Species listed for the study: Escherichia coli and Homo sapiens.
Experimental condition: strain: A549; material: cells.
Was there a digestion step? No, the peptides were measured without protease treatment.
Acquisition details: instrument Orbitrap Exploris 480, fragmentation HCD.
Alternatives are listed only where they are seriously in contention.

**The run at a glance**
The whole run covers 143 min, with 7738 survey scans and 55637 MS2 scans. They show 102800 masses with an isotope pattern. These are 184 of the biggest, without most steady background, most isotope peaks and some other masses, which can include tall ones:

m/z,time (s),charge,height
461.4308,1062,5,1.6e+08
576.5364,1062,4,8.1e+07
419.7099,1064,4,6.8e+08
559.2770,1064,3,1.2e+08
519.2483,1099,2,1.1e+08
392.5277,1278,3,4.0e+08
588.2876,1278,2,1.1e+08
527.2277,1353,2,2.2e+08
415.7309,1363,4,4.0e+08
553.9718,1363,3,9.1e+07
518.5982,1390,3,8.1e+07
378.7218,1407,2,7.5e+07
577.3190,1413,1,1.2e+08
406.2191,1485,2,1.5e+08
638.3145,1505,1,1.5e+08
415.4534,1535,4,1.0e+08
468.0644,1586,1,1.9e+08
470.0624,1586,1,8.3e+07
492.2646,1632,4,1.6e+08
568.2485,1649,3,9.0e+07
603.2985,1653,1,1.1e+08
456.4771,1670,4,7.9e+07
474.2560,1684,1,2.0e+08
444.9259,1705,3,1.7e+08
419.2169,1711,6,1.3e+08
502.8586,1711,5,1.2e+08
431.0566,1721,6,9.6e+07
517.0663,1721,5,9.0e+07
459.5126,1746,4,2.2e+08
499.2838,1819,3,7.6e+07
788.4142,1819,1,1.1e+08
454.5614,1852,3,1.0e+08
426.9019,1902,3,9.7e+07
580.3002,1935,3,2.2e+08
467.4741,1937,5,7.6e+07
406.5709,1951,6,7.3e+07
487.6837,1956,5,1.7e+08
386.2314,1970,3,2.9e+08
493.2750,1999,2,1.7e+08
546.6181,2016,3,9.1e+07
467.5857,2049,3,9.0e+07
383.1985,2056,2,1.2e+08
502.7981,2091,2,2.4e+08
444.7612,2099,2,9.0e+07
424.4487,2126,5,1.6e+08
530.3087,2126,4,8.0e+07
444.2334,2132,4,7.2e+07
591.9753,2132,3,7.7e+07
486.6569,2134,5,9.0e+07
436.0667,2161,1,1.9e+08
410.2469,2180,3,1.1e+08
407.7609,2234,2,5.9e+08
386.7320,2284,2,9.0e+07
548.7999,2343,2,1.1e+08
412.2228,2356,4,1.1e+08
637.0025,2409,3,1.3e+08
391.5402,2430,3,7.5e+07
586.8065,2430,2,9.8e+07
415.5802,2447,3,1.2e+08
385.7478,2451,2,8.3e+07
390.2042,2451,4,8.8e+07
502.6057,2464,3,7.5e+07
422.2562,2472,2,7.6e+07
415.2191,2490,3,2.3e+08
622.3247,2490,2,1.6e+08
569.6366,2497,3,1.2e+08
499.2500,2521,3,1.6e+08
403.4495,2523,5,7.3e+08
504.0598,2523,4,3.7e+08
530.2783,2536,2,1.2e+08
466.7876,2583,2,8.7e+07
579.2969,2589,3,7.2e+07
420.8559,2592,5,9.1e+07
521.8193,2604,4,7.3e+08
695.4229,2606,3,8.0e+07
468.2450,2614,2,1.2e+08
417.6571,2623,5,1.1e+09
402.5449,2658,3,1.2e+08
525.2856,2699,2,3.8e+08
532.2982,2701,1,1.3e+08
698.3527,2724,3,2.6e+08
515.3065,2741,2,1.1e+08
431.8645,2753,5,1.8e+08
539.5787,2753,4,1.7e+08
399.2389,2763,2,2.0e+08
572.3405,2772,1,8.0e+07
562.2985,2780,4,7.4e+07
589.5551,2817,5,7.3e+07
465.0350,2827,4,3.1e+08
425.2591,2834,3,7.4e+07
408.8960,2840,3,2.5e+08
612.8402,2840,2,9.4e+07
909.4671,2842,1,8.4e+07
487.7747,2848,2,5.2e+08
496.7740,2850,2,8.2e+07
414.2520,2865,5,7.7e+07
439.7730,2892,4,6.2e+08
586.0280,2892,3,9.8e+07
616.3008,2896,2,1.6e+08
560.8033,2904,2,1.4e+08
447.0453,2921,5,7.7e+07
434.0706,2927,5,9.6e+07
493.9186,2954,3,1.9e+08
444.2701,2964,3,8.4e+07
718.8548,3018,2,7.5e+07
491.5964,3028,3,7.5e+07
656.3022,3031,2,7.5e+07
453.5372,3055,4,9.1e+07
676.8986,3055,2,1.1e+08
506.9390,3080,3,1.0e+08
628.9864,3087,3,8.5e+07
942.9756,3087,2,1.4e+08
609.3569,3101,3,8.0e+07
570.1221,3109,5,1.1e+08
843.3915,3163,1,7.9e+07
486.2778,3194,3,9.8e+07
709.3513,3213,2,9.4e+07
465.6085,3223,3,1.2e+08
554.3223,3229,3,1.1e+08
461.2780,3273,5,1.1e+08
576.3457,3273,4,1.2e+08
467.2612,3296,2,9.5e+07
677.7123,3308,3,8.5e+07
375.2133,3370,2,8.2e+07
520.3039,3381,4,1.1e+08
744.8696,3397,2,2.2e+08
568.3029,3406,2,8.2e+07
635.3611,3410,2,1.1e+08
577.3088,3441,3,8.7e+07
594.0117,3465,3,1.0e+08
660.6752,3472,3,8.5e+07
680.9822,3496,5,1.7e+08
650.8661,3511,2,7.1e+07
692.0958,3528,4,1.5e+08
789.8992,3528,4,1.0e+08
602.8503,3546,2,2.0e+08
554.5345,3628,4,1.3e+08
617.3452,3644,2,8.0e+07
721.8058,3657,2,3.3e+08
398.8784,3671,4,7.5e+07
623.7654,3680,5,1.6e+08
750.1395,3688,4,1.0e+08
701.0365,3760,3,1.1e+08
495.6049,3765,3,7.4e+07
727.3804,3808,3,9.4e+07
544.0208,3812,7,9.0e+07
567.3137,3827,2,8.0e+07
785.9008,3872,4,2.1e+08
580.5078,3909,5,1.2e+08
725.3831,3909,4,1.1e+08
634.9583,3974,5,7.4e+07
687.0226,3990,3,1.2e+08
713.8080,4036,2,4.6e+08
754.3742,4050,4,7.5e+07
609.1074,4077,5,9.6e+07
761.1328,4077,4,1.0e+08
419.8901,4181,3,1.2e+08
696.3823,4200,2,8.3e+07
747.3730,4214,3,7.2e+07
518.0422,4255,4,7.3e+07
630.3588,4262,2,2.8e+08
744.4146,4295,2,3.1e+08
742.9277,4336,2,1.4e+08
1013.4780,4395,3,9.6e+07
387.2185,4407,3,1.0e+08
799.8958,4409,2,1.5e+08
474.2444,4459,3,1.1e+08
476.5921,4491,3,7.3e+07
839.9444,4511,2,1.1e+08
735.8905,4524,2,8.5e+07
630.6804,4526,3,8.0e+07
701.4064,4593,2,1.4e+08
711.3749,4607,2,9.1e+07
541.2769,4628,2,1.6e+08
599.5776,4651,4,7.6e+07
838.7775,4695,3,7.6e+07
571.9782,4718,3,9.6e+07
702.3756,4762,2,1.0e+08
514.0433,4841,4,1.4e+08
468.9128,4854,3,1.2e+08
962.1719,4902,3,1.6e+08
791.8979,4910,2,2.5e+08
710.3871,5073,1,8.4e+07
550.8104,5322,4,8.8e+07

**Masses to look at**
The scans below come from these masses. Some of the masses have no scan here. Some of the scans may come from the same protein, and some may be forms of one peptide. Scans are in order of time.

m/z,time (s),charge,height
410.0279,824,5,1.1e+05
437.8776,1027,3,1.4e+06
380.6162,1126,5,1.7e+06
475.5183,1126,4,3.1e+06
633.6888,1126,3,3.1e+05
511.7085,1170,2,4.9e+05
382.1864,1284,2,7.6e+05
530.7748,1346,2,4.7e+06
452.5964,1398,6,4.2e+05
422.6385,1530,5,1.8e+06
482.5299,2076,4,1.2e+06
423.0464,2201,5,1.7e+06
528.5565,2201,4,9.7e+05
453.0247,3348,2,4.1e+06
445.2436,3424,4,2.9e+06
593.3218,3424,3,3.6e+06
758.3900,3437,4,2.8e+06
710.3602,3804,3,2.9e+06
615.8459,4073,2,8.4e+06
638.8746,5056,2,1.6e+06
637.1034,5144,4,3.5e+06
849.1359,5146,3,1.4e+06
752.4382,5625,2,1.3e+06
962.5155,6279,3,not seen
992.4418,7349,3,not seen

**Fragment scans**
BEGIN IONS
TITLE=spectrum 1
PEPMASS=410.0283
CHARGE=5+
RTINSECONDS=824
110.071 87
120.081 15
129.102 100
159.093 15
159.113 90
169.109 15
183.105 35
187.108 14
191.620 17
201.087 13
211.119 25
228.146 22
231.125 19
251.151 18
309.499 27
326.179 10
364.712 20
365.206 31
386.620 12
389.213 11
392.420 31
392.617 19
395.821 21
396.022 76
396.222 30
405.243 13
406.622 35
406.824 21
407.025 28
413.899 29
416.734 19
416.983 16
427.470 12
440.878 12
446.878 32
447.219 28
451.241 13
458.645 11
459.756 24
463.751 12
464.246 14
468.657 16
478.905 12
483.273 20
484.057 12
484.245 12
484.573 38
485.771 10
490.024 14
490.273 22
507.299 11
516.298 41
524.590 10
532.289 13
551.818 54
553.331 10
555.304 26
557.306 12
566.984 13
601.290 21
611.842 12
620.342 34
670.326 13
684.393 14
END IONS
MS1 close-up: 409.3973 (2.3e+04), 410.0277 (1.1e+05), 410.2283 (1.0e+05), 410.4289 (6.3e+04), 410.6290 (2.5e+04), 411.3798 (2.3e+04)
Explained peaks: [(110.071, "Imm-H"), (551.818, "y9(2+)"), (516.298, "y8(2+)"), (406.622, "parent-NH3(5+)"), (183.105, "b3(2+)"), (620.342, "y10(2+)"), (365.206, "b3"), (413.899, "y10(3+)"), (407.025, "parent-NH3(5+) iso2"), (211.119, "b2-NH3"), (459.756, "y7(2+)"), (228.146, "b2"), (406.824, "parent-NH3(5+) iso1"), (395.821, "y15(5+)"), (159.093, "Imm-W"), (684.393, "y11(2+)"), (464.246, "b7-NH3(2+)"), (201.087, "y2-H2O"), (451.241, "y7-NH3(2+)"), (463.751, "b7-H2O(2+)"), (507.299, "y8-H2O(2+)")]
Match: ARHQWKHAIHRRHIEA 0.90
From: Alpha-ketoglutarate-dependent dioxygenase alkB homolog 4 (ALKBH4, Q9NXW9)

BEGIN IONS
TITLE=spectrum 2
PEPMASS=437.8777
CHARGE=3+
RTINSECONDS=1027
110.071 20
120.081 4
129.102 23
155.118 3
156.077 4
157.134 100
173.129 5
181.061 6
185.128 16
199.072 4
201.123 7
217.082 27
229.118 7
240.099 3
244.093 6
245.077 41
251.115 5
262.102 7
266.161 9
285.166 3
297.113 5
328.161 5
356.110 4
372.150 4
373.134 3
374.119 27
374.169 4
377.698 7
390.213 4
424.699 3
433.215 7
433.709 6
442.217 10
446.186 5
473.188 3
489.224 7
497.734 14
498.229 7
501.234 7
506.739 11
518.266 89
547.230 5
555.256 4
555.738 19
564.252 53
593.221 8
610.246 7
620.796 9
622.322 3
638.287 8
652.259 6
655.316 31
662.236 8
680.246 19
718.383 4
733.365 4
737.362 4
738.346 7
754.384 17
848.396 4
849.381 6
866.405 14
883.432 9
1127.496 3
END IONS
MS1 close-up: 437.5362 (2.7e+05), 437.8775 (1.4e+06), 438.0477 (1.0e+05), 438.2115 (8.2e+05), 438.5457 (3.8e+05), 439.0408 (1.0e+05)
Explained peaks: [(157.134, "a2"), (564.252, "y9(2+)"), (245.077, "y2-NH3"), (655.316, "y5"), (374.119, "int DEE"), (110.071, "Imm-H"), (555.738, "y9-NH3(2+)"), (754.384, "y6"), (185.128, "b2"), (866.405, "y7-NH3"), (497.734, "y8-H2O(2+)"), (506.739, "y8(2+)"), (442.217, "y7(2+)"), (620.796, "y10(2+)"), (883.432, "y7"), (266.161, "int HK"), (638.287, "y5-NH3"), (498.229, "y8-NH3(2+)"), (433.215, "y7-H2O(2+)"), (201.123, "int LD-CO"), (229.118, "int LD"), (501.234, "y4-NH3"), (377.698, "y6(2+)"), (262.102, "y2"), (244.093, "y2-H2O"), (433.709, "y7-NH3(2+)"), (328.161, "y5(2+)"), (251.115, "y4-NH3(2+)"), (372.150, "y3-H2O"), (737.362, "y6-NH3"), (356.110, "int DEE-H2O"), (373.134, "y3-NH3"), (473.188, "int DEEV"), (1127.496, "y9")]
Match: ALDEEVHKQQD 0.99
From: Glutamine--fructose-6-phosphate aminotransferase [isomerizing] 1 (GFPT1, Q06210)

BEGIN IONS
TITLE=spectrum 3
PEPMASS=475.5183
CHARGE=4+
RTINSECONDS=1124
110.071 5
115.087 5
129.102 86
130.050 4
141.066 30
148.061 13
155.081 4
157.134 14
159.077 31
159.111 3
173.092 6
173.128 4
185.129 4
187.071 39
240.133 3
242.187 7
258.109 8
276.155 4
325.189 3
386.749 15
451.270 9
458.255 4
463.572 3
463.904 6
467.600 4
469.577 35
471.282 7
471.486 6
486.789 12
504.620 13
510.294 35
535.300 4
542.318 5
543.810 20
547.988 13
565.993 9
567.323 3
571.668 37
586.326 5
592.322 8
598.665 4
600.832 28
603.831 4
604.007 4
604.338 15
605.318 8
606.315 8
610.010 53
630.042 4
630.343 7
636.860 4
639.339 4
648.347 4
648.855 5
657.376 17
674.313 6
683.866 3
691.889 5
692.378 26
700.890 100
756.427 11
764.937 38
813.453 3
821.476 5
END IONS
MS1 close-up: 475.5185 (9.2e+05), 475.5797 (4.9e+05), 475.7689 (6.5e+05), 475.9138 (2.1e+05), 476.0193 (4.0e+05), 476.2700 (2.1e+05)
Explained peaks: [(700.890, "y12(2+)"), (610.010, "y16(3+)"), (187.071, "b2"), (764.937, "y13(2+)"), (571.668, "y15(3+)"), (510.294, "y13(3+)"), (159.077, "a2"), (600.832, "y10(2+)"), (692.378, "y12-NH3(2+)"), (543.810, "y9(2+)"), (657.376, "y11(2+)"), (386.749, "y6(2+)"), (157.134, "int AL-CO"), (547.988, "y14(3+)"), (486.789, "y8(2+)"), (756.427, "y13-NH3(2+)"), (451.270, "y7(2+)"), (592.322, "y10-NH3(2+)"), (258.109, "b3"), (242.187, "int LK"), (691.889, "y12-H2O(2+)"), (648.855, "y11-NH3(2+)"), (821.476, "y14(2+)"), (586.326, "b6"), (467.600, "y12(3+)"), (535.300, "y9-NH3(2+)"), (185.129, "int AL"), (130.050, "y1-NH3"), (813.453, "b8")]
Match: ADALKSINNAEKRGKRQ 0.99
From: Small ribosomal subunit protein uS8 (RPS15A, P62244)

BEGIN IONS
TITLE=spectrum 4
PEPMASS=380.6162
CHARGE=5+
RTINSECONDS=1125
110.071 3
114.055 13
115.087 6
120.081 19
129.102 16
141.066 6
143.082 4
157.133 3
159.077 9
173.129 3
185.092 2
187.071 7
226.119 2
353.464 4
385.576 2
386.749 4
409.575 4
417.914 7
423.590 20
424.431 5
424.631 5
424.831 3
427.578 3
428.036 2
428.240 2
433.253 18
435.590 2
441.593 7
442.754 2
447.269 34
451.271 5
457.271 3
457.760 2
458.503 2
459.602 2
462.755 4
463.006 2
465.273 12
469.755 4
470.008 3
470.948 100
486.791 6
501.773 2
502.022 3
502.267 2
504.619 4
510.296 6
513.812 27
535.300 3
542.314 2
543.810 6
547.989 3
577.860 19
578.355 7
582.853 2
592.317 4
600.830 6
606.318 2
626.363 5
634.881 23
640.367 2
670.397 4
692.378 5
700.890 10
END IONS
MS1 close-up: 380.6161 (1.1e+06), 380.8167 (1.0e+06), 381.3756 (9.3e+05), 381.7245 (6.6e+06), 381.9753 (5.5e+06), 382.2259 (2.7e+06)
The same neutral mass as scan 3, at another charge and at about the same time. The peaks in common include that scan's y6(2+), y7(2+), y8(2+), y9(2+), y10(2+), y12(2+), y13(3+) and y14(3+).
Explained peaks: [(700.890, "y12(2+)"), (159.077, "a2"), (187.071, "b2"), (543.810, "y9(2+)"), (510.296, "y13(3+)"), (600.830, "y10(2+)"), (486.791, "y8(2+)"), (692.378, "y12-NH3(2+)"), (451.271, "y7(2+)"), (386.749, "y6(2+)"), (592.317, "y10-NH3(2+)"), (547.989, "y14(3+)"), (535.300, "y9-NH3(2+)"), (442.754, "y7-NH3(2+)")]
Match: ADALKSINNAEKRGKRQ 0.90
From: Small ribosomal subunit protein uS8 (RPS15A, P62244)

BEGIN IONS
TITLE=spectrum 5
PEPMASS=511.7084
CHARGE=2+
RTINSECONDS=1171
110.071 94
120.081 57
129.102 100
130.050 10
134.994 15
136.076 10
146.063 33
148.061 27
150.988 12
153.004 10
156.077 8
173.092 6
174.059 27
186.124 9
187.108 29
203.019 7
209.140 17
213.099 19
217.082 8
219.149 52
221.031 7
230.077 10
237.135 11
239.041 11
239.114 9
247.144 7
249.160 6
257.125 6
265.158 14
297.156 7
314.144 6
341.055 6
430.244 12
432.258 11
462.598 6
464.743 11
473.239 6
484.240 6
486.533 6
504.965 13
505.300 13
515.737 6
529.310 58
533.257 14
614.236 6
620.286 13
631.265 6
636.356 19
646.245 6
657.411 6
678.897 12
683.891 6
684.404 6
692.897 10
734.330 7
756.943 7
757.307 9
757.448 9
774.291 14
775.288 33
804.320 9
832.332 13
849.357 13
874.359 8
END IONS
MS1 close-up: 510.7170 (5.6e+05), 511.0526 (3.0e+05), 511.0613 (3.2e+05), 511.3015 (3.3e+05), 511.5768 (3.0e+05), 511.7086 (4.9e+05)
Explained peaks: [(146.063, "a1"), (174.059, "b1"), (148.061, "y1"), (533.257, "y5"), (849.357, "y8"), (620.286, "y6"), (832.332, "y8-NH3"), (130.050, "y1-H2O"), (804.320, "b7"), (734.330, "y7")]
Match: (+42.01)-MDNSGKEAE 0.99
From: Alpha-soluble NSF attachment protein (NAPA, P54920)

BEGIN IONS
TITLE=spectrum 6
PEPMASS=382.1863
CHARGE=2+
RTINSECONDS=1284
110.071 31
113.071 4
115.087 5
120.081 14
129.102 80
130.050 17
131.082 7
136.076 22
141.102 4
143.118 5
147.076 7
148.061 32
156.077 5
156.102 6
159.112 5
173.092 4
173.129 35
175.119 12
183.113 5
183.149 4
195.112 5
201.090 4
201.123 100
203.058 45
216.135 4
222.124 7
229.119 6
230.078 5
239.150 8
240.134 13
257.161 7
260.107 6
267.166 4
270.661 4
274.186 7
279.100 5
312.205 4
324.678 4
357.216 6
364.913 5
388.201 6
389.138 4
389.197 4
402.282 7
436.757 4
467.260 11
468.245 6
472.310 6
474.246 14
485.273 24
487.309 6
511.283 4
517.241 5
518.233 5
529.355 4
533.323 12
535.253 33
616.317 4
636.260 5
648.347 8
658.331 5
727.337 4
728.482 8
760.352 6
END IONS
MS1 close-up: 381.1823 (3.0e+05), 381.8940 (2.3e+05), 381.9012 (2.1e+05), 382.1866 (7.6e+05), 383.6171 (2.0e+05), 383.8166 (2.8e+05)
Explained peaks: [(201.123, "a2"), (535.253, "y5"), (148.061, "y1"), (485.273, "b5"), (130.050, "y1-H2O"), (467.260, "b5-H2O"), (257.161, "int KAG"), (468.245, "b5-NH3"), (357.216, "b3"), (260.107, "int AGM"), (388.201, "int KAGM"), (229.119, "b2"), (517.241, "y5-H2O"), (518.233, "y5-NH3"), (279.100, "y2"), (616.317, "b6")]
Match: EVKAGME 0.35; something else 0.65

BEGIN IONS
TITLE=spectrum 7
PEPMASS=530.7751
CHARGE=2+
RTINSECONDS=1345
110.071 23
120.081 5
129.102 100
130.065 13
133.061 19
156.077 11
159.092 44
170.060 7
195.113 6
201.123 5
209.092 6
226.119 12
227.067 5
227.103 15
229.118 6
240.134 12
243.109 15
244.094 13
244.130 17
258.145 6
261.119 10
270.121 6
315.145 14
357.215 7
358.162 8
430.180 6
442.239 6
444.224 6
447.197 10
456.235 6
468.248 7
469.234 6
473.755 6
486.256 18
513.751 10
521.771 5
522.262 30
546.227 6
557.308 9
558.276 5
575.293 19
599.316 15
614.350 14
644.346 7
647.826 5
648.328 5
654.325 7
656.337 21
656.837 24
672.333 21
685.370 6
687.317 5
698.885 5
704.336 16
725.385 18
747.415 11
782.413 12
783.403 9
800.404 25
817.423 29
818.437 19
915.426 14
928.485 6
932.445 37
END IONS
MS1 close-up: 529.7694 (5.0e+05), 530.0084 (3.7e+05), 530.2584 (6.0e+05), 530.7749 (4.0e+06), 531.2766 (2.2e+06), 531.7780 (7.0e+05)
Explained peaks: [(159.092, "Imm-W"), (932.445, "y7"), (522.262, "parent-NH3(2+)"), (817.423, "y6"), (575.293, "y4"), (133.061, "y1"), (486.256, "b4"), (244.130, "b2"), (704.336, "y5"), (227.103, "b2-NH3"), (243.109, "y2-H2O"), (915.426, "y7-NH3"), (315.145, "int WQ"), (614.350, "b5"), (244.094, "y2-NH3"), (782.413, "b6-H2O"), (240.134, "int EK-H2O"), (226.119, "b2-H2O"), (447.197, "y3"), (261.119, "y2"), (557.308, "int LEKW"), (783.403, "b6-NH3"), (358.162, "int DLE"), (468.248, "b4-H2O"), (357.215, "b3"), (928.485, "b7"), (456.235, "b7-NH3(2+)"), (229.118, "int DL"), (258.145, "int EK"), (469.234, "b4-NH3"), (444.224, "int EKW"), (201.123, "int DL-CO"), (521.771, "parent-H2O(2+)"), (687.317, "y5-NH3")]
Match: KDLEKWQN 0.99
From: Small ribosomal subunit protein uS8 (RPS15A, P62244)

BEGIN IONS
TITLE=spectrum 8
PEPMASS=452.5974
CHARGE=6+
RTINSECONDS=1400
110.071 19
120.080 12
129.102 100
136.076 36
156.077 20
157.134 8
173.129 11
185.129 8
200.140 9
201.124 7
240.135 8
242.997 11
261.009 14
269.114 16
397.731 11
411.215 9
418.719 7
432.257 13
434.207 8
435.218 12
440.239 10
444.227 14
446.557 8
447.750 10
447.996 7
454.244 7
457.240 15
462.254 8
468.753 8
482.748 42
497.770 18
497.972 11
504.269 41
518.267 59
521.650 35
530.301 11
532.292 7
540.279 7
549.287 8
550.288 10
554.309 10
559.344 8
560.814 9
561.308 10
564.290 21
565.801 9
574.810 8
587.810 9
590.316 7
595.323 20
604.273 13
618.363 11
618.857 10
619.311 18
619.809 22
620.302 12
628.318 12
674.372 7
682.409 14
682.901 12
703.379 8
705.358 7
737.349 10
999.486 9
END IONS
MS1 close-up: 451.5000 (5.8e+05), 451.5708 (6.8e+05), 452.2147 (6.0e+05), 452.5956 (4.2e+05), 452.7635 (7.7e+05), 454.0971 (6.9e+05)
Explained peaks: [(518.267, "b10(2+)"), (482.748, "b9(2+)"), (136.076, "Imm-Y"), (521.650, "y13(3+)"), (595.323, "y4"), (110.071, "Imm-H"), (497.770, "y8(2+)"), (682.409, "y11(2+)"), (432.257, "y3"), (618.363, "y10(2+)"), (497.972, "y12(3+)"), (397.731, "y6(2+)"), (554.309, "y9(2+)"), (565.801, "b11-H2O(2+)"), (574.810, "b11(2+)"), (559.344, "y14(3+)"), (462.254, "y7(2+)"), (454.244, "b8(2+)"), (418.719, "b7(2+)"), (674.372, "b13(2+)")]
Match: (+42.01)-MHRRGVGAGAIAKKKLAEAKYKER 0.99
From: Vacuolar-sorting protein SNF8 (SNF8, Q96H20)

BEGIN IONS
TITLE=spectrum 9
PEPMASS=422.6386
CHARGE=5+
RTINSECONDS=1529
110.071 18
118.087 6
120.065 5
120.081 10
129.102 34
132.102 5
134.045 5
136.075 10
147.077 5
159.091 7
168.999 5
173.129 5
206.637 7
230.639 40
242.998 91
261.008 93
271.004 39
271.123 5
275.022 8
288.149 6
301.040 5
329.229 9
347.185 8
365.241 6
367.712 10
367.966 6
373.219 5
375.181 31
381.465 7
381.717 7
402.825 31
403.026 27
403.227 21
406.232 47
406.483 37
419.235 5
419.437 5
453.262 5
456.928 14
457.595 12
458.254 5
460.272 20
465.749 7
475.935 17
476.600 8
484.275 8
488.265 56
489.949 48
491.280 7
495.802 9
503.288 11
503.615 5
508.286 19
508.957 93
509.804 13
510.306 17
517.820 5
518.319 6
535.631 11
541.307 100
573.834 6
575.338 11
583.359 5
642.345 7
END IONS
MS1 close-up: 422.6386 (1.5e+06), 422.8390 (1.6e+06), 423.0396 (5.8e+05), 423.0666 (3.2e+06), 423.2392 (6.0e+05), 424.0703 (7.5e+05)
Explained peaks: [(541.307, "y15(3+)"), (508.957, "y14(3+)"), (488.265, "b4"), (489.949, "y13(3+)"), (375.181, "b3"), (460.272, "a4"), (457.595, "y12(3+)"), (503.288, "b9-H2O(2+)"), (347.185, "a3"), (465.749, "y8(2+)"), (642.345, "b6"), (288.149, "b2"), (118.087, "y1"), (419.235, "parent-NH3(5+)"), (271.123, "b2-NH3"), (419.437, "parent-NH3(5+) iso1")]
Match: MRSLPGPKRGVACTQPRRV 0.90
From: ATP-dependent RNA helicase DHX15 (DHX15, O43143)

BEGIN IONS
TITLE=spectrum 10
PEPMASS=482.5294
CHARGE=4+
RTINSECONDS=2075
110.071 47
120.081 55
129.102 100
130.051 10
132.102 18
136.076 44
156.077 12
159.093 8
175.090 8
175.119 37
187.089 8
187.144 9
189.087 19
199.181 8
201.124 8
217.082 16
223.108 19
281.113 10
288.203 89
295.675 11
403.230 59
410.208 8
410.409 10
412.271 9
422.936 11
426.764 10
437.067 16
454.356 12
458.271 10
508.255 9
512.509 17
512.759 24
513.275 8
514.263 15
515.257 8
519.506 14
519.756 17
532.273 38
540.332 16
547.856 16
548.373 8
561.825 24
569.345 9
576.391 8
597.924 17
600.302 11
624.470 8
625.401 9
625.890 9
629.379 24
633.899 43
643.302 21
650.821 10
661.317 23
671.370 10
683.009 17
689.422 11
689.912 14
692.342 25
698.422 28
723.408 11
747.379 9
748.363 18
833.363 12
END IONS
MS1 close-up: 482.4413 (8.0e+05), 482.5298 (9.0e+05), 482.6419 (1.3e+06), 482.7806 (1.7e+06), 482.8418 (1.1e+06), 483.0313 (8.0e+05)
Explained peaks: [(288.203, "y2"), (403.230, "y3"), (633.899, "b11(2+)"), (532.273, "y4"), (175.119, "y1"), (698.422, "b12(2+)"), (661.317, "y5"), (643.302, "y5-H2O"), (514.263, "y4-H2O"), (689.912, "b12-NH3(2+)"), (833.363, "y7"), (422.936, "b11(3+)"), (689.422, "b12-H2O(2+)"), (199.181, "a2"), (576.391, "b10(2+)")]
Match: LLRIKKTIQGDEEDLR 0.90
From: Alpha-soluble NSF attachment protein (NAPA, P54920)

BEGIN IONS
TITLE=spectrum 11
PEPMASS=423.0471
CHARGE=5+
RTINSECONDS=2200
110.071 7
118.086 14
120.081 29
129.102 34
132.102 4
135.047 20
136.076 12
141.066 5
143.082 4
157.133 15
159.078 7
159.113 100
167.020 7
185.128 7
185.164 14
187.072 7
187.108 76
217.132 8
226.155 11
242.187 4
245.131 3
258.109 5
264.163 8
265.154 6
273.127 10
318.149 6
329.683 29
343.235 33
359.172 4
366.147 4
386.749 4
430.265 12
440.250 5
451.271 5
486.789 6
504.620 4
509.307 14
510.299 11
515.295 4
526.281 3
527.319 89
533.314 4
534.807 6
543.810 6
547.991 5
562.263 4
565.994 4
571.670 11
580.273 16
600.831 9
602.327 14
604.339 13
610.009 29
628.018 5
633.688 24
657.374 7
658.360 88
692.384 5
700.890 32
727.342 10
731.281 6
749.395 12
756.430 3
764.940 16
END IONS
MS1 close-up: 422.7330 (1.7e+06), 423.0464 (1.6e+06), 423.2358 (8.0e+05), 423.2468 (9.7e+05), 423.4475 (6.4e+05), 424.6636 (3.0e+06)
Compared with scan 4, this peptide measures about 212.15 Da heavier. The peaks in common include that scan's y6(2+), y7(2+), y8(2+), y9(2+), y10(2+), y12(2+), y13(3+) and y14(3+).
Explained peaks: [(700.890, "y12(2+)"), (610.009, "y16(3+)"), (633.688, "y17(3+)"), (764.940, "y13(2+)"), (185.164, "a2"), (571.670, "y15(3+)"), (510.299, "y13(3+)"), (600.831, "y10(2+)"), (657.374, "y11(2+)"), (543.810, "y9(2+)"), (534.807, "y9-H2O(2+)"), (486.789, "y8(2+)"), (692.384, "y12-NH3(2+)"), (547.991, "y14(3+)"), (451.271, "y7(2+)"), (386.749, "y6(2+)"), (756.430, "y13-NH3(2+)")]
Match: VLADALKSINNAEKRGKRQ 0.99
From: Small ribosomal subunit protein uS8 (RPS15A, P62244)

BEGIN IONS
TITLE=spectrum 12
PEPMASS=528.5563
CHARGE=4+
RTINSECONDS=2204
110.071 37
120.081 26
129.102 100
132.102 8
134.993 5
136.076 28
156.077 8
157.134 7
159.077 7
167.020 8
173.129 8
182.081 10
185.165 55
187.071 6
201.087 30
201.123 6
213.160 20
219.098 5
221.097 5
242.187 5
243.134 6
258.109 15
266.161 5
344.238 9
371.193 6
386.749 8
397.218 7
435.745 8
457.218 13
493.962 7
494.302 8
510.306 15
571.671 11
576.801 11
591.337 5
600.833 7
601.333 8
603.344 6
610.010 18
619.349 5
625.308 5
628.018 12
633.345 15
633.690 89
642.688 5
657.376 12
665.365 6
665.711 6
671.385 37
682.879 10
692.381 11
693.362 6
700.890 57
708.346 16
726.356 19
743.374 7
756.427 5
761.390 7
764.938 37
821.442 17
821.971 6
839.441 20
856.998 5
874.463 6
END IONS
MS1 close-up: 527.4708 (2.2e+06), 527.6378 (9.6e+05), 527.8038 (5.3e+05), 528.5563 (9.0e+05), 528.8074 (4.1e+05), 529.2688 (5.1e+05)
Same neutral mass as scan 11, in a different charge state and at about the same time. Shared peaks include scan 11's y6(2+), y10(2+), y11(2+), y12(2+), y13(2+), y15(3+), y16(3+) and y17(3+).
Explained peaks: [(633.690, "y17(3+)"), (700.890, "y12(2+)"), (185.165, "a2"), (671.385, "y18(3+)"), (764.938, "y13(2+)"), (213.160, "b2"), (610.010, "y16(3+)"), (258.109, "int ADA"), (657.376, "y11(2+)"), (571.671, "y15(3+)"), (692.381, "y12-NH3(2+)"), (386.749, "y6(2+)"), (601.333, "y10(2+) iso1"), (600.833, "y10(2+)"), (371.193, "int LADA"), (756.427, "y13-NH3(2+)"), (856.998, "y15(2+)")]
Match: VLADALKSINNAEKRGKRQ 0.99
From: Small ribosomal subunit protein uS8 (RPS15A, P62244)

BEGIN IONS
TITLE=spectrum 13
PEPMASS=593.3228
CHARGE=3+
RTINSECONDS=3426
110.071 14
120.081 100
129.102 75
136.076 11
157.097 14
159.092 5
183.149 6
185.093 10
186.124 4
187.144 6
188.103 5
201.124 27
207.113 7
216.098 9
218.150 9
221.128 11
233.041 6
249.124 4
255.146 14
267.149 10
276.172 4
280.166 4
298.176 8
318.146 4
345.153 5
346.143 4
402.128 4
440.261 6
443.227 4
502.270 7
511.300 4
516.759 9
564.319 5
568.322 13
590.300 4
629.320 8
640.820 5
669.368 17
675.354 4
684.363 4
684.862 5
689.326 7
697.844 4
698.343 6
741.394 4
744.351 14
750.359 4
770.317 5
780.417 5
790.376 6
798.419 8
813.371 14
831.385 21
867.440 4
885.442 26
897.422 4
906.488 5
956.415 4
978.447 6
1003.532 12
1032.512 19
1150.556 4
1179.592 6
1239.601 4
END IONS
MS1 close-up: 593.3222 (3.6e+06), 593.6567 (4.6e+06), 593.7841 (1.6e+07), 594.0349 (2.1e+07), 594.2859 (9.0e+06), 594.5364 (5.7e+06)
Explained peaks: [(120.081, "Imm-F"), (201.124, "y2-NH3"), (157.097, "a2"), (136.076, "Imm-Y"), (185.093, "b2"), (218.150, "y2"), (298.176, "b3"), (790.376, "y6"), (684.862, "y11(2+) iso1"), (1239.601, "y10"), (684.363, "y11(2+)"), (280.166, "b3-H2O"), (675.354, "y5")]
Match: SPLLKYSAKDYFFKA 0.99
From: Alpha-soluble NSF attachment protein (NAPA, P54920)

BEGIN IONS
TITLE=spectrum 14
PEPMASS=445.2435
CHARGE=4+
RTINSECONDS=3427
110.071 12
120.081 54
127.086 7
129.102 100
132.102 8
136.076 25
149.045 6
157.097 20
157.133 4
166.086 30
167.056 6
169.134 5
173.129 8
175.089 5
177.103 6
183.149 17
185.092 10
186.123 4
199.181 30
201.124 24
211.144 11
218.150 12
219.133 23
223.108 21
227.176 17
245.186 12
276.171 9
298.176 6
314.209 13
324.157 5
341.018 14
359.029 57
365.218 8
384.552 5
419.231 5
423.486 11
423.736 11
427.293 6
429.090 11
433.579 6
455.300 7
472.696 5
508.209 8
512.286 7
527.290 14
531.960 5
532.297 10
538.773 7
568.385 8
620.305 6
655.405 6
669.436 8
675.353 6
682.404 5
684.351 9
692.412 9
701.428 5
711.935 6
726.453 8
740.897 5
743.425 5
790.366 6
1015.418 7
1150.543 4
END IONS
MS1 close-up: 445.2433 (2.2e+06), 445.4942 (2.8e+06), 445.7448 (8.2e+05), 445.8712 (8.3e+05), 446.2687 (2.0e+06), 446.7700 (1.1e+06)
Same neutral mass as scan 13, at another charge and at about the same time. Shared peaks include scan 13's b2, b3, y2, y5 and y11(2+).
Explained peaks: [(120.081, "Imm-F"), (136.076, "Imm-Y"), (201.124, "y2-NH3"), (157.097, "a2"), (218.150, "y2"), (423.736, "y14(4+) iso1"), (423.486, "y14(4+)"), (532.297, "y13(3+) iso1"), (185.092, "b2"), (684.351, "y11(2+)"), (365.218, "y3"), (512.286, "y4"), (538.773, "y9(2+)"), (298.176, "b3"), (620.305, "y10(2+)"), (675.353, "y5"), (531.960, "y13(3+)"), (740.897, "y12(2+)")]
Match: SPLLKYSAKDYFFKA 0.99
From: Alpha-soluble NSF attachment protein (NAPA, P54920)

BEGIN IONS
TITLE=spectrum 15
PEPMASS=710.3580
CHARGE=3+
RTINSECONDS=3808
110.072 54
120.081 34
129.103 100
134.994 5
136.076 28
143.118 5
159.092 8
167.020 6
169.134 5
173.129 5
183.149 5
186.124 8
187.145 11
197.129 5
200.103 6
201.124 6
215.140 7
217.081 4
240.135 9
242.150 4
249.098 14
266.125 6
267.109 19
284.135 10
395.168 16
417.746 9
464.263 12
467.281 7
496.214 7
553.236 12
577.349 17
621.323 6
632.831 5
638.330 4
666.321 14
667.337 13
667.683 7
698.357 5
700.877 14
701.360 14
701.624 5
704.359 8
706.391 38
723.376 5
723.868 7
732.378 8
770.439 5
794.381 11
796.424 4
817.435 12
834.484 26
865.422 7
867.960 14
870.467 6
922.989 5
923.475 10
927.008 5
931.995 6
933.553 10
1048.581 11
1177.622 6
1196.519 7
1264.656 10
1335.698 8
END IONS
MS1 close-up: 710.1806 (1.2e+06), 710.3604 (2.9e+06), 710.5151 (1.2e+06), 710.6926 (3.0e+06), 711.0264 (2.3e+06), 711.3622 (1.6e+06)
Explained peaks: [(110.072, "Imm-H"), (706.391, "y6"), (120.081, "Imm-F"), (834.484, "y7"), (267.109, "b2"), (577.349, "y5"), (395.168, "b3"), (666.321, "b6"), (867.960, "y16(2+)"), (249.098, "b2-H2O"), (817.435, "y15(2+)"), (553.236, "b5"), (464.263, "y4"), (794.381, "b7"), (1048.581, "y9"), (1264.656, "y11"), (923.475, "y17-NH3(2+)"), (933.553, "y8"), (417.746, "y7(2+)"), (732.378, "y13(2+)"), (1335.698, "y12"), (704.359, "parent-H2O(3+)"), (865.422, "b8"), (723.868, "y13-NH3(2+)"), (496.214, "b4"), (1196.519, "b11"), (467.281, "y8(2+)"), (200.103, "int QA"), (266.125, "int HQ"), (931.995, "y17(2+)"), (1177.622, "y10"), (922.989, "y17-H2O(2+)"), (632.831, "y11(2+)"), (723.376, "y13-H2O(2+)"), (242.150, "int IQ"), (217.081, "int SE"), (638.330, "a6")]
Match: (+42.01)-SHQTGIQASEDVKEIFARA 0.99
From: Twinfilin-1 (TWF1, Q12792)

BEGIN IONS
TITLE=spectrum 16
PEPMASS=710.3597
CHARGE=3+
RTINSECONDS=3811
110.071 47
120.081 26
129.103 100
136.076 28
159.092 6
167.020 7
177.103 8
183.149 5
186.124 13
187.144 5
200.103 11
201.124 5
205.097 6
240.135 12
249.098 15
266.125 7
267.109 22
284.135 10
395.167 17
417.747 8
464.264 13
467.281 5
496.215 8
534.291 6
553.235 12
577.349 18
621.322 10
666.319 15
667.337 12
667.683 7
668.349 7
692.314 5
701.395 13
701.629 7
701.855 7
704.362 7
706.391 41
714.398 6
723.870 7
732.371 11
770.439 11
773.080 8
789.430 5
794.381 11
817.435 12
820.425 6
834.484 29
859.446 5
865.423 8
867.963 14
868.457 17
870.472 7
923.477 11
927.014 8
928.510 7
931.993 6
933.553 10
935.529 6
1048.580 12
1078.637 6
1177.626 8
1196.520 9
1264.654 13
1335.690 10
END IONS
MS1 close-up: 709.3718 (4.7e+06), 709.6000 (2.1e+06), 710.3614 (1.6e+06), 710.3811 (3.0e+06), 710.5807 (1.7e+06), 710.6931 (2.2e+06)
Same precursor as scan 15 and at about the same time. The peaks in common include that scan's y9, y10, y11, y12, y13(2+), y15(2+), y16(2+) and y17(2+).
Explained peaks: [(110.071, "Imm-H"), (706.391, "y6"), (834.484, "y7"), (120.081, "Imm-F"), (267.109, "b2"), (577.349, "y5"), (395.167, "b3"), (868.457, "y16(2+) iso1"), (666.319, "b6"), (249.098, "b2-H2O"), (867.963, "y16(2+)"), (1264.654, "y11"), (464.264, "y4"), (1048.580, "y9"), (553.235, "b5"), (817.435, "y15(2+)"), (732.371, "y13(2+)"), (923.477, "y17-NH3(2+)"), (794.381, "b7"), (200.103, "int QA"), (933.553, "y8"), (1335.690, "y12"), (1196.520, "b11"), (496.215, "b4"), (417.747, "y7(2+)"), (1177.626, "y10"), (865.423, "b8"), (704.362, "parent-H2O(3+)"), (668.349, "y12(2+)"), (723.870, "y13-NH3(2+)"), (266.125, "int HQ"), (931.993, "y17(2+)"), (467.281, "y8(2+)"), (859.446, "y16-NH3(2+)")]
Match: (+42.01)-SHQTGIQASEDVKEIFARA 0.99
From: Twinfilin-1 (TWF1, Q12792)

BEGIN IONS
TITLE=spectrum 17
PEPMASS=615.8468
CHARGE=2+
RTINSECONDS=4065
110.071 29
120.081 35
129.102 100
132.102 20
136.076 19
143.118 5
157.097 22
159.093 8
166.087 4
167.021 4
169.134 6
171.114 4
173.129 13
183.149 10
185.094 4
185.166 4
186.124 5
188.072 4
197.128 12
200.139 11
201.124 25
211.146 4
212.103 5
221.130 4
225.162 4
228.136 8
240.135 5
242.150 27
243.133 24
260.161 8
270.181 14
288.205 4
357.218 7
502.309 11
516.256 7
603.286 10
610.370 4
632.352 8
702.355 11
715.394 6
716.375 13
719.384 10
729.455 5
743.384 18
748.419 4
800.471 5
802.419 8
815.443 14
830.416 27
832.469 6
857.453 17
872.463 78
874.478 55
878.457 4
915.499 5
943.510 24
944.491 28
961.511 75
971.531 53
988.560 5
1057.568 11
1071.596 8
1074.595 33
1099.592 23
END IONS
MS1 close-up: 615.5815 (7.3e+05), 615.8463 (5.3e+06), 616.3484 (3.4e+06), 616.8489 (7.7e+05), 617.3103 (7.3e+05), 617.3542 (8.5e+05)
Explained peaks: [(129.102, "a2"), (872.463, "b8"), (961.511, "y8"), (874.478, "y7"), (971.531, "b9"), (120.081, "Imm-F"), (1074.595, "y9"), (944.491, "y8-NH3"), (242.150, "y2-H2O"), (201.124, "int IS"), (243.133, "y2-NH3"), (1099.592, "b10"), (157.097, "b2"), (132.102, "y1"), (743.384, "int PRFDVQ"), (857.453, "y7-NH3"), (270.181, "b3"), (173.129, "int IS-CO"), (200.139, "int VQ-CO"), (1057.568, "y9-NH3"), (228.136, "int VQ"), (1071.596, "a10"), (260.161, "y2"), (516.256, "int PRFD"), (185.094, "int SP"), (610.370, "b6")]
Match: GVISPRFDVQL 0.99
From: Small ribosomal subunit protein uS8 (RPS15A, P62244)

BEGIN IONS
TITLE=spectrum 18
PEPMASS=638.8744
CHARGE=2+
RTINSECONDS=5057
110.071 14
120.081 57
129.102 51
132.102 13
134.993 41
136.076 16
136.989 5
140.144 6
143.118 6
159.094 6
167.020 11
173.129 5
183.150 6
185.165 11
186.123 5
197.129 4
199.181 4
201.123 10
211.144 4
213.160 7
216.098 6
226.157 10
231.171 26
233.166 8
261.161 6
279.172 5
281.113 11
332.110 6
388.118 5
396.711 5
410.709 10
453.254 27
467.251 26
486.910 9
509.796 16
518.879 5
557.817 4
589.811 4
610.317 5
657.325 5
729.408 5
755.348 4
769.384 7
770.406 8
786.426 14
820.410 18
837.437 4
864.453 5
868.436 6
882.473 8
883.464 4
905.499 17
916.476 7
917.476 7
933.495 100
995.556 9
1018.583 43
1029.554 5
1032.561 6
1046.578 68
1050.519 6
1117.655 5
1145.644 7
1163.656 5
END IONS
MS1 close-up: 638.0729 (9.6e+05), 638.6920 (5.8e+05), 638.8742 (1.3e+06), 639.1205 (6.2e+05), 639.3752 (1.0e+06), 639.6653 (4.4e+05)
Explained peaks: [(933.495, "b8"), (1046.578, "b9"), (120.081, "Imm-F"), (1018.583, "a9"), (467.251, "b8(2+)"), (231.171, "y2"), (905.499, "a8"), (786.426, "b7"), (132.102, "y1"), (233.166, "int FI-CO"), (917.476, "b8-NH3 iso1"), (1145.644, "b10"), (916.476, "b8-NH3"), (213.160, "y2-H2O"), (261.161, "int FI"), (183.150, "a2"), (729.408, "b6"), (1029.554, "b9-NH3"), (1117.655, "a10"), (1163.656, "y10"), (211.144, "b2")]
Match: LPSRQFGFIVL 0.98
From: Small ribosomal subunit protein uS8 (RPS15A, P62244)

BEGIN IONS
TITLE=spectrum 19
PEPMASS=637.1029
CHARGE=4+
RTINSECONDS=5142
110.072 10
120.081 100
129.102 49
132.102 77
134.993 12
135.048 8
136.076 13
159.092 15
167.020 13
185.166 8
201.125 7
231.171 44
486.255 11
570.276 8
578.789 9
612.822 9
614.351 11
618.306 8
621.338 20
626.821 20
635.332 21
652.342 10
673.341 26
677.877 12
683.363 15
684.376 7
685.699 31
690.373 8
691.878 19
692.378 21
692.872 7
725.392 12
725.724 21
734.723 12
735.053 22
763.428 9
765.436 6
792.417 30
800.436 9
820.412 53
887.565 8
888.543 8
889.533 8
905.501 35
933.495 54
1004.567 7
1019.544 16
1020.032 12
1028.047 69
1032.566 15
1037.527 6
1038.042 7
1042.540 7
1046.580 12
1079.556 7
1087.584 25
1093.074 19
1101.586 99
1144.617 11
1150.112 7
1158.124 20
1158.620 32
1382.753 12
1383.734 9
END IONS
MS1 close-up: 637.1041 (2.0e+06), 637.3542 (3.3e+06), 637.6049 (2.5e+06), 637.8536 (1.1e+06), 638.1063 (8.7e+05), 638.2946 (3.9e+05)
Against scan 18, the neutral mass is about 1268.65 Da heavier. The peaks in common include that scan's y1 and y2. Shifted by that mass, divided by the ion's charge: scan 18's b8(2+) to 1101.586 (b18(2+) here).
Explained peaks: [(120.081, "Imm-F"), (1101.586, "b18(2+)"), (132.102, "y1"), (1028.047, "b17(2+)"), (231.171, "y2"), (1158.620, "b19(2+) iso1"), (685.699, "b17(3+)"), (673.341, "int PSRQFG"), (735.053, "b18(3+) iso1"), (692.378, "b11(2+) iso1"), (635.332, "b10(2+)"), (1158.124, "b19(2+)"), (626.821, "b10-NH3(2+)"), (1093.074, "b18-NH3(2+)"), (691.878, "b11(2+)"), (1019.544, "b17-NH3(2+)"), (683.363, "b11-NH3(2+)"), (159.092, "Imm-W"), (734.723, "b18(3+)"), (1382.753, "b11"), (486.255, "b4"), (614.351, "b5"), (578.789, "b9(2+)"), (800.436, "b6"), (570.276, "b9-NH3(2+)"), (1042.540, "b8")]
Match: KDLEKWQNNLLPSRQFGFIVL 0.99
From: Small ribosomal subunit protein uS8 (RPS15A, P62244)

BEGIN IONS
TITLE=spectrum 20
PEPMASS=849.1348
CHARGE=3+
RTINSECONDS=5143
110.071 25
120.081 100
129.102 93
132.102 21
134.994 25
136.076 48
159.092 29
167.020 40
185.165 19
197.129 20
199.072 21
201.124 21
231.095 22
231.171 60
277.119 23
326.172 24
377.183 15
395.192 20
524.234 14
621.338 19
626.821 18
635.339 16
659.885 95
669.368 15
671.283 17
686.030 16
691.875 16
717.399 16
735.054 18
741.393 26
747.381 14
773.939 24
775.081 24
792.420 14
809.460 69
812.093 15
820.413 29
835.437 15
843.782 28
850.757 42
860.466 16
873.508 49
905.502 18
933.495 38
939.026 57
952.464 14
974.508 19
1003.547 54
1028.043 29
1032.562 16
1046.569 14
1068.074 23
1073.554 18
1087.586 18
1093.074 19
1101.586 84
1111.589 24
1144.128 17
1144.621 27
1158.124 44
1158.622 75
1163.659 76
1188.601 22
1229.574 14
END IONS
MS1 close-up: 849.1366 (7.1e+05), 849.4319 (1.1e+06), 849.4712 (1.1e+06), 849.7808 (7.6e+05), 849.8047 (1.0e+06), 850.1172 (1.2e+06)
The same neutral mass as scan 19, at another charge and at about the same time. Shared peaks include that scan's b10(2+), b11(2+), b17(2+), b18(2+), b19(2+), y1 and y2.
Explained peaks: [(120.081, "Imm-F"), (1101.586, "b18(2+)"), (1163.659, "y10"), (1158.622, "b19(2+) iso1"), (809.460, "y14(2+)"), (231.171, "y2"), (1158.124, "b19(2+)"), (159.092, "Imm-W"), (1028.043, "b17(2+)"), (132.102, "y1"), (1093.074, "b18-NH3(2+)"), (626.821, "b10-NH3(2+)"), (635.339, "b10(2+)"), (691.875, "b11(2+)")]
Match: KDLEKWQNNLLPSRQFGFIVL 0.90
From: Small ribosomal subunit protein uS8 (RPS15A, P62244)
Probable co-eluting peptide: SLRFDGALNVDLTEF/2 at m/z 848.93, with b2 201.124, b7 747.381, b8 860.466, b9 974.508, b11 1188.601

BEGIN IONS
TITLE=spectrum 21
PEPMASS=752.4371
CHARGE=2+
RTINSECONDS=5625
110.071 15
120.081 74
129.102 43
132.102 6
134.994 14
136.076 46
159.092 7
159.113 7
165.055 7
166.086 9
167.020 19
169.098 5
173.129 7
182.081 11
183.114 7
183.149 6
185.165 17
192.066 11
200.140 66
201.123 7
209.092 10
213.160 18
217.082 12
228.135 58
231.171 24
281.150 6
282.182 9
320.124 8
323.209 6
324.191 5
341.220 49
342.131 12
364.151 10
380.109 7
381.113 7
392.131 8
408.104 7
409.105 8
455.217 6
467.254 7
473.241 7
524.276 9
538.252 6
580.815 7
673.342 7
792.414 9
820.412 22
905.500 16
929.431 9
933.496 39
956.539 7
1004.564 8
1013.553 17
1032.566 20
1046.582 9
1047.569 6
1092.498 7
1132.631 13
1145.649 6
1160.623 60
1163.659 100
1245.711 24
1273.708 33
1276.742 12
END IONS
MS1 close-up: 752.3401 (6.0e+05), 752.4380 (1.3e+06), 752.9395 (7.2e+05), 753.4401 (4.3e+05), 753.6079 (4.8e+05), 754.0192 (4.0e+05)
Compared with scan 18, this peptide measures about 227.13 Da heavier. Shared peaks include that scan's y1, y2 and y10. Moved by the same mass, divided by the ion's charge: that scan's b6 to 956.539 (b8 here), b7 to 1013.553 (b9 here), b8 to 1160.623 (b10 here), b8(2+) to 580.815 (b10(2+) here), b9 to 1273.708 (b11 here).
Explained peaks: [(1163.659, "y10"), (120.081, "Imm-F"), (200.140, "a2"), (1160.623, "b10"), (228.135, "b2"), (341.220, "b3"), (1273.708, "b11"), (1245.711, "a11"), (231.171, "y2"), (213.160, "y2-H2O"), (1013.553, "b9"), (1132.631, "a10"), (1276.742, "y11"), (580.815, "b10(2+)"), (673.342, "int PSRQFG"), (956.539, "b8"), (132.102, "y1"), (323.209, "b3-H2O"), (1145.649, "y10-H2O"), (324.191, "b3-NH3")]
Match: NLLPSRQFGFIVL 0.98
From: Small ribosomal subunit protein uS8 (RPS15A, P62244)

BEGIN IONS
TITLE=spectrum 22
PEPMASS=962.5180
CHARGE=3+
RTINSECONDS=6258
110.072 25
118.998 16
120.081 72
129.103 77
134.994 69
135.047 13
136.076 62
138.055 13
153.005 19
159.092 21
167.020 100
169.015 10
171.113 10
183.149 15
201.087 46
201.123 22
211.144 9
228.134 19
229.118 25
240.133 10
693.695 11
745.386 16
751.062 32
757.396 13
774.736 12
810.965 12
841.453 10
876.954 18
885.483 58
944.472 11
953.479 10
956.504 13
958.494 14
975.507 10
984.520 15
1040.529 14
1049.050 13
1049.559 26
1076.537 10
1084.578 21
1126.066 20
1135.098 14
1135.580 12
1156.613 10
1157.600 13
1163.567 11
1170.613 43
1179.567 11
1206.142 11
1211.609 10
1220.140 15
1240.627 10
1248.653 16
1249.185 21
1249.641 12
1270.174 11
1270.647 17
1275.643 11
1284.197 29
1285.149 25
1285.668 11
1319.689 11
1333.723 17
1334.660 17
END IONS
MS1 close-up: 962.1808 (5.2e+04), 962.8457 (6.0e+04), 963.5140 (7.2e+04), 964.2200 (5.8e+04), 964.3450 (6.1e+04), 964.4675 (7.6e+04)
Explained peaks: nothing assigned
Match: not identified

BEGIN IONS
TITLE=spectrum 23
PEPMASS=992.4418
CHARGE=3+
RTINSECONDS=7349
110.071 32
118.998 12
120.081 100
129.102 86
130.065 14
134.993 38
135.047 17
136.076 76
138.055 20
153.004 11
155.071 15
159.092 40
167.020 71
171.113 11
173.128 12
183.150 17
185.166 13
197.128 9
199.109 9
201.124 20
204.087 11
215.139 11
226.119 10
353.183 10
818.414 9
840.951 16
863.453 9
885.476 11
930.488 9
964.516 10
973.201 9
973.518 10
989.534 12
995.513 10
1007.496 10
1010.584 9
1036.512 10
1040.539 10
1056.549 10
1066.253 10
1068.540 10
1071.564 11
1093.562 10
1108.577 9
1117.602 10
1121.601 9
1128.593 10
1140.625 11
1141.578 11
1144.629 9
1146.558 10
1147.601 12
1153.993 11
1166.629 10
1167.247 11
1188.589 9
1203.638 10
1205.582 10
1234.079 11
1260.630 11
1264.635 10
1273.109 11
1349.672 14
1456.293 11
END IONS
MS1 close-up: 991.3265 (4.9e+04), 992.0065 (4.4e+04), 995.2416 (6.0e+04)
Explained peaks: nothing assigned
Match: no reliable match

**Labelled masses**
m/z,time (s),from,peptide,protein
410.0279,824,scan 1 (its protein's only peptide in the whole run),ARHQWKHAIHRRHIEA,ALKBH4 (rests on one peptide)
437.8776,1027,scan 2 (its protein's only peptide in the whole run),ALDEEVHKQQD,GFPT1 (rests on one peptide)
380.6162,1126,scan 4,ADALKSINNAEKRGKRQ,RPS15A
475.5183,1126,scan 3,ADALKSINNAEKRGKRQ,RPS15A
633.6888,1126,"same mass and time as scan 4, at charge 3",ADALKSINNAEKRGKRQ,RPS15A
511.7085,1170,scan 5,(+42.01)-MDNSGKEAE,NAPA
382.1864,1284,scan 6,EVKAGME (only a guess),-
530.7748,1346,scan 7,KDLEKWQN,RPS15A
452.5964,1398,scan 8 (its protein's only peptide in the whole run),(+42.01)-MHRRGVGAGAIAKKKLAEAKYKER,SNF8 (rests on one peptide)
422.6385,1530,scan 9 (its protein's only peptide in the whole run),MRSLPGPKRGVACTQPRRV,DHX15 (rests on one peptide)
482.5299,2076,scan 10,LLRIKKTIQGDEEDLR,NAPA
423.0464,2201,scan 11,VLADALKSINNAEKRGKRQ,RPS15A
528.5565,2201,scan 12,VLADALKSINNAEKRGKRQ,RPS15A
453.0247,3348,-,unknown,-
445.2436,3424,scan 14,SPLLKYSAKDYFFKA,NAPA
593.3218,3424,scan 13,SPLLKYSAKDYFFKA,NAPA
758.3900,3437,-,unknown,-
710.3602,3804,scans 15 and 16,(+42.01)-SHQTGIQASEDVKEIFARA,TWF1
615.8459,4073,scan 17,GVISPRFDVQL,RPS15A
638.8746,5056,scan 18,LPSRQFGFIVL,RPS15A
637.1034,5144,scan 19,KDLEKWQNNLLPSRQFGFIVL,RPS15A
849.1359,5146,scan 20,KDLEKWQNNLLPSRQFGFIVL,RPS15A
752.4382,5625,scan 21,NLLPSRQFGFIVL,RPS15A
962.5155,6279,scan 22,unknown,-
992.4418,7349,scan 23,unknown,-

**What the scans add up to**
- Scans 3, 4, 7, 11, 12, 17, 18, 19, 20 and 21: 7 peptides of Small ribosomal subunit protein uS8 (RPS15A, P62244). These scans cover residues 6-24 and 73-104 of its 130 residues.
- Scans 5, 10, 13 and 14: 3 peptides of Alpha-soluble NSF attachment protein (NAPA, P54920). These scans cover residues 1-9, 195-209 and 280-295 of its 295 residues.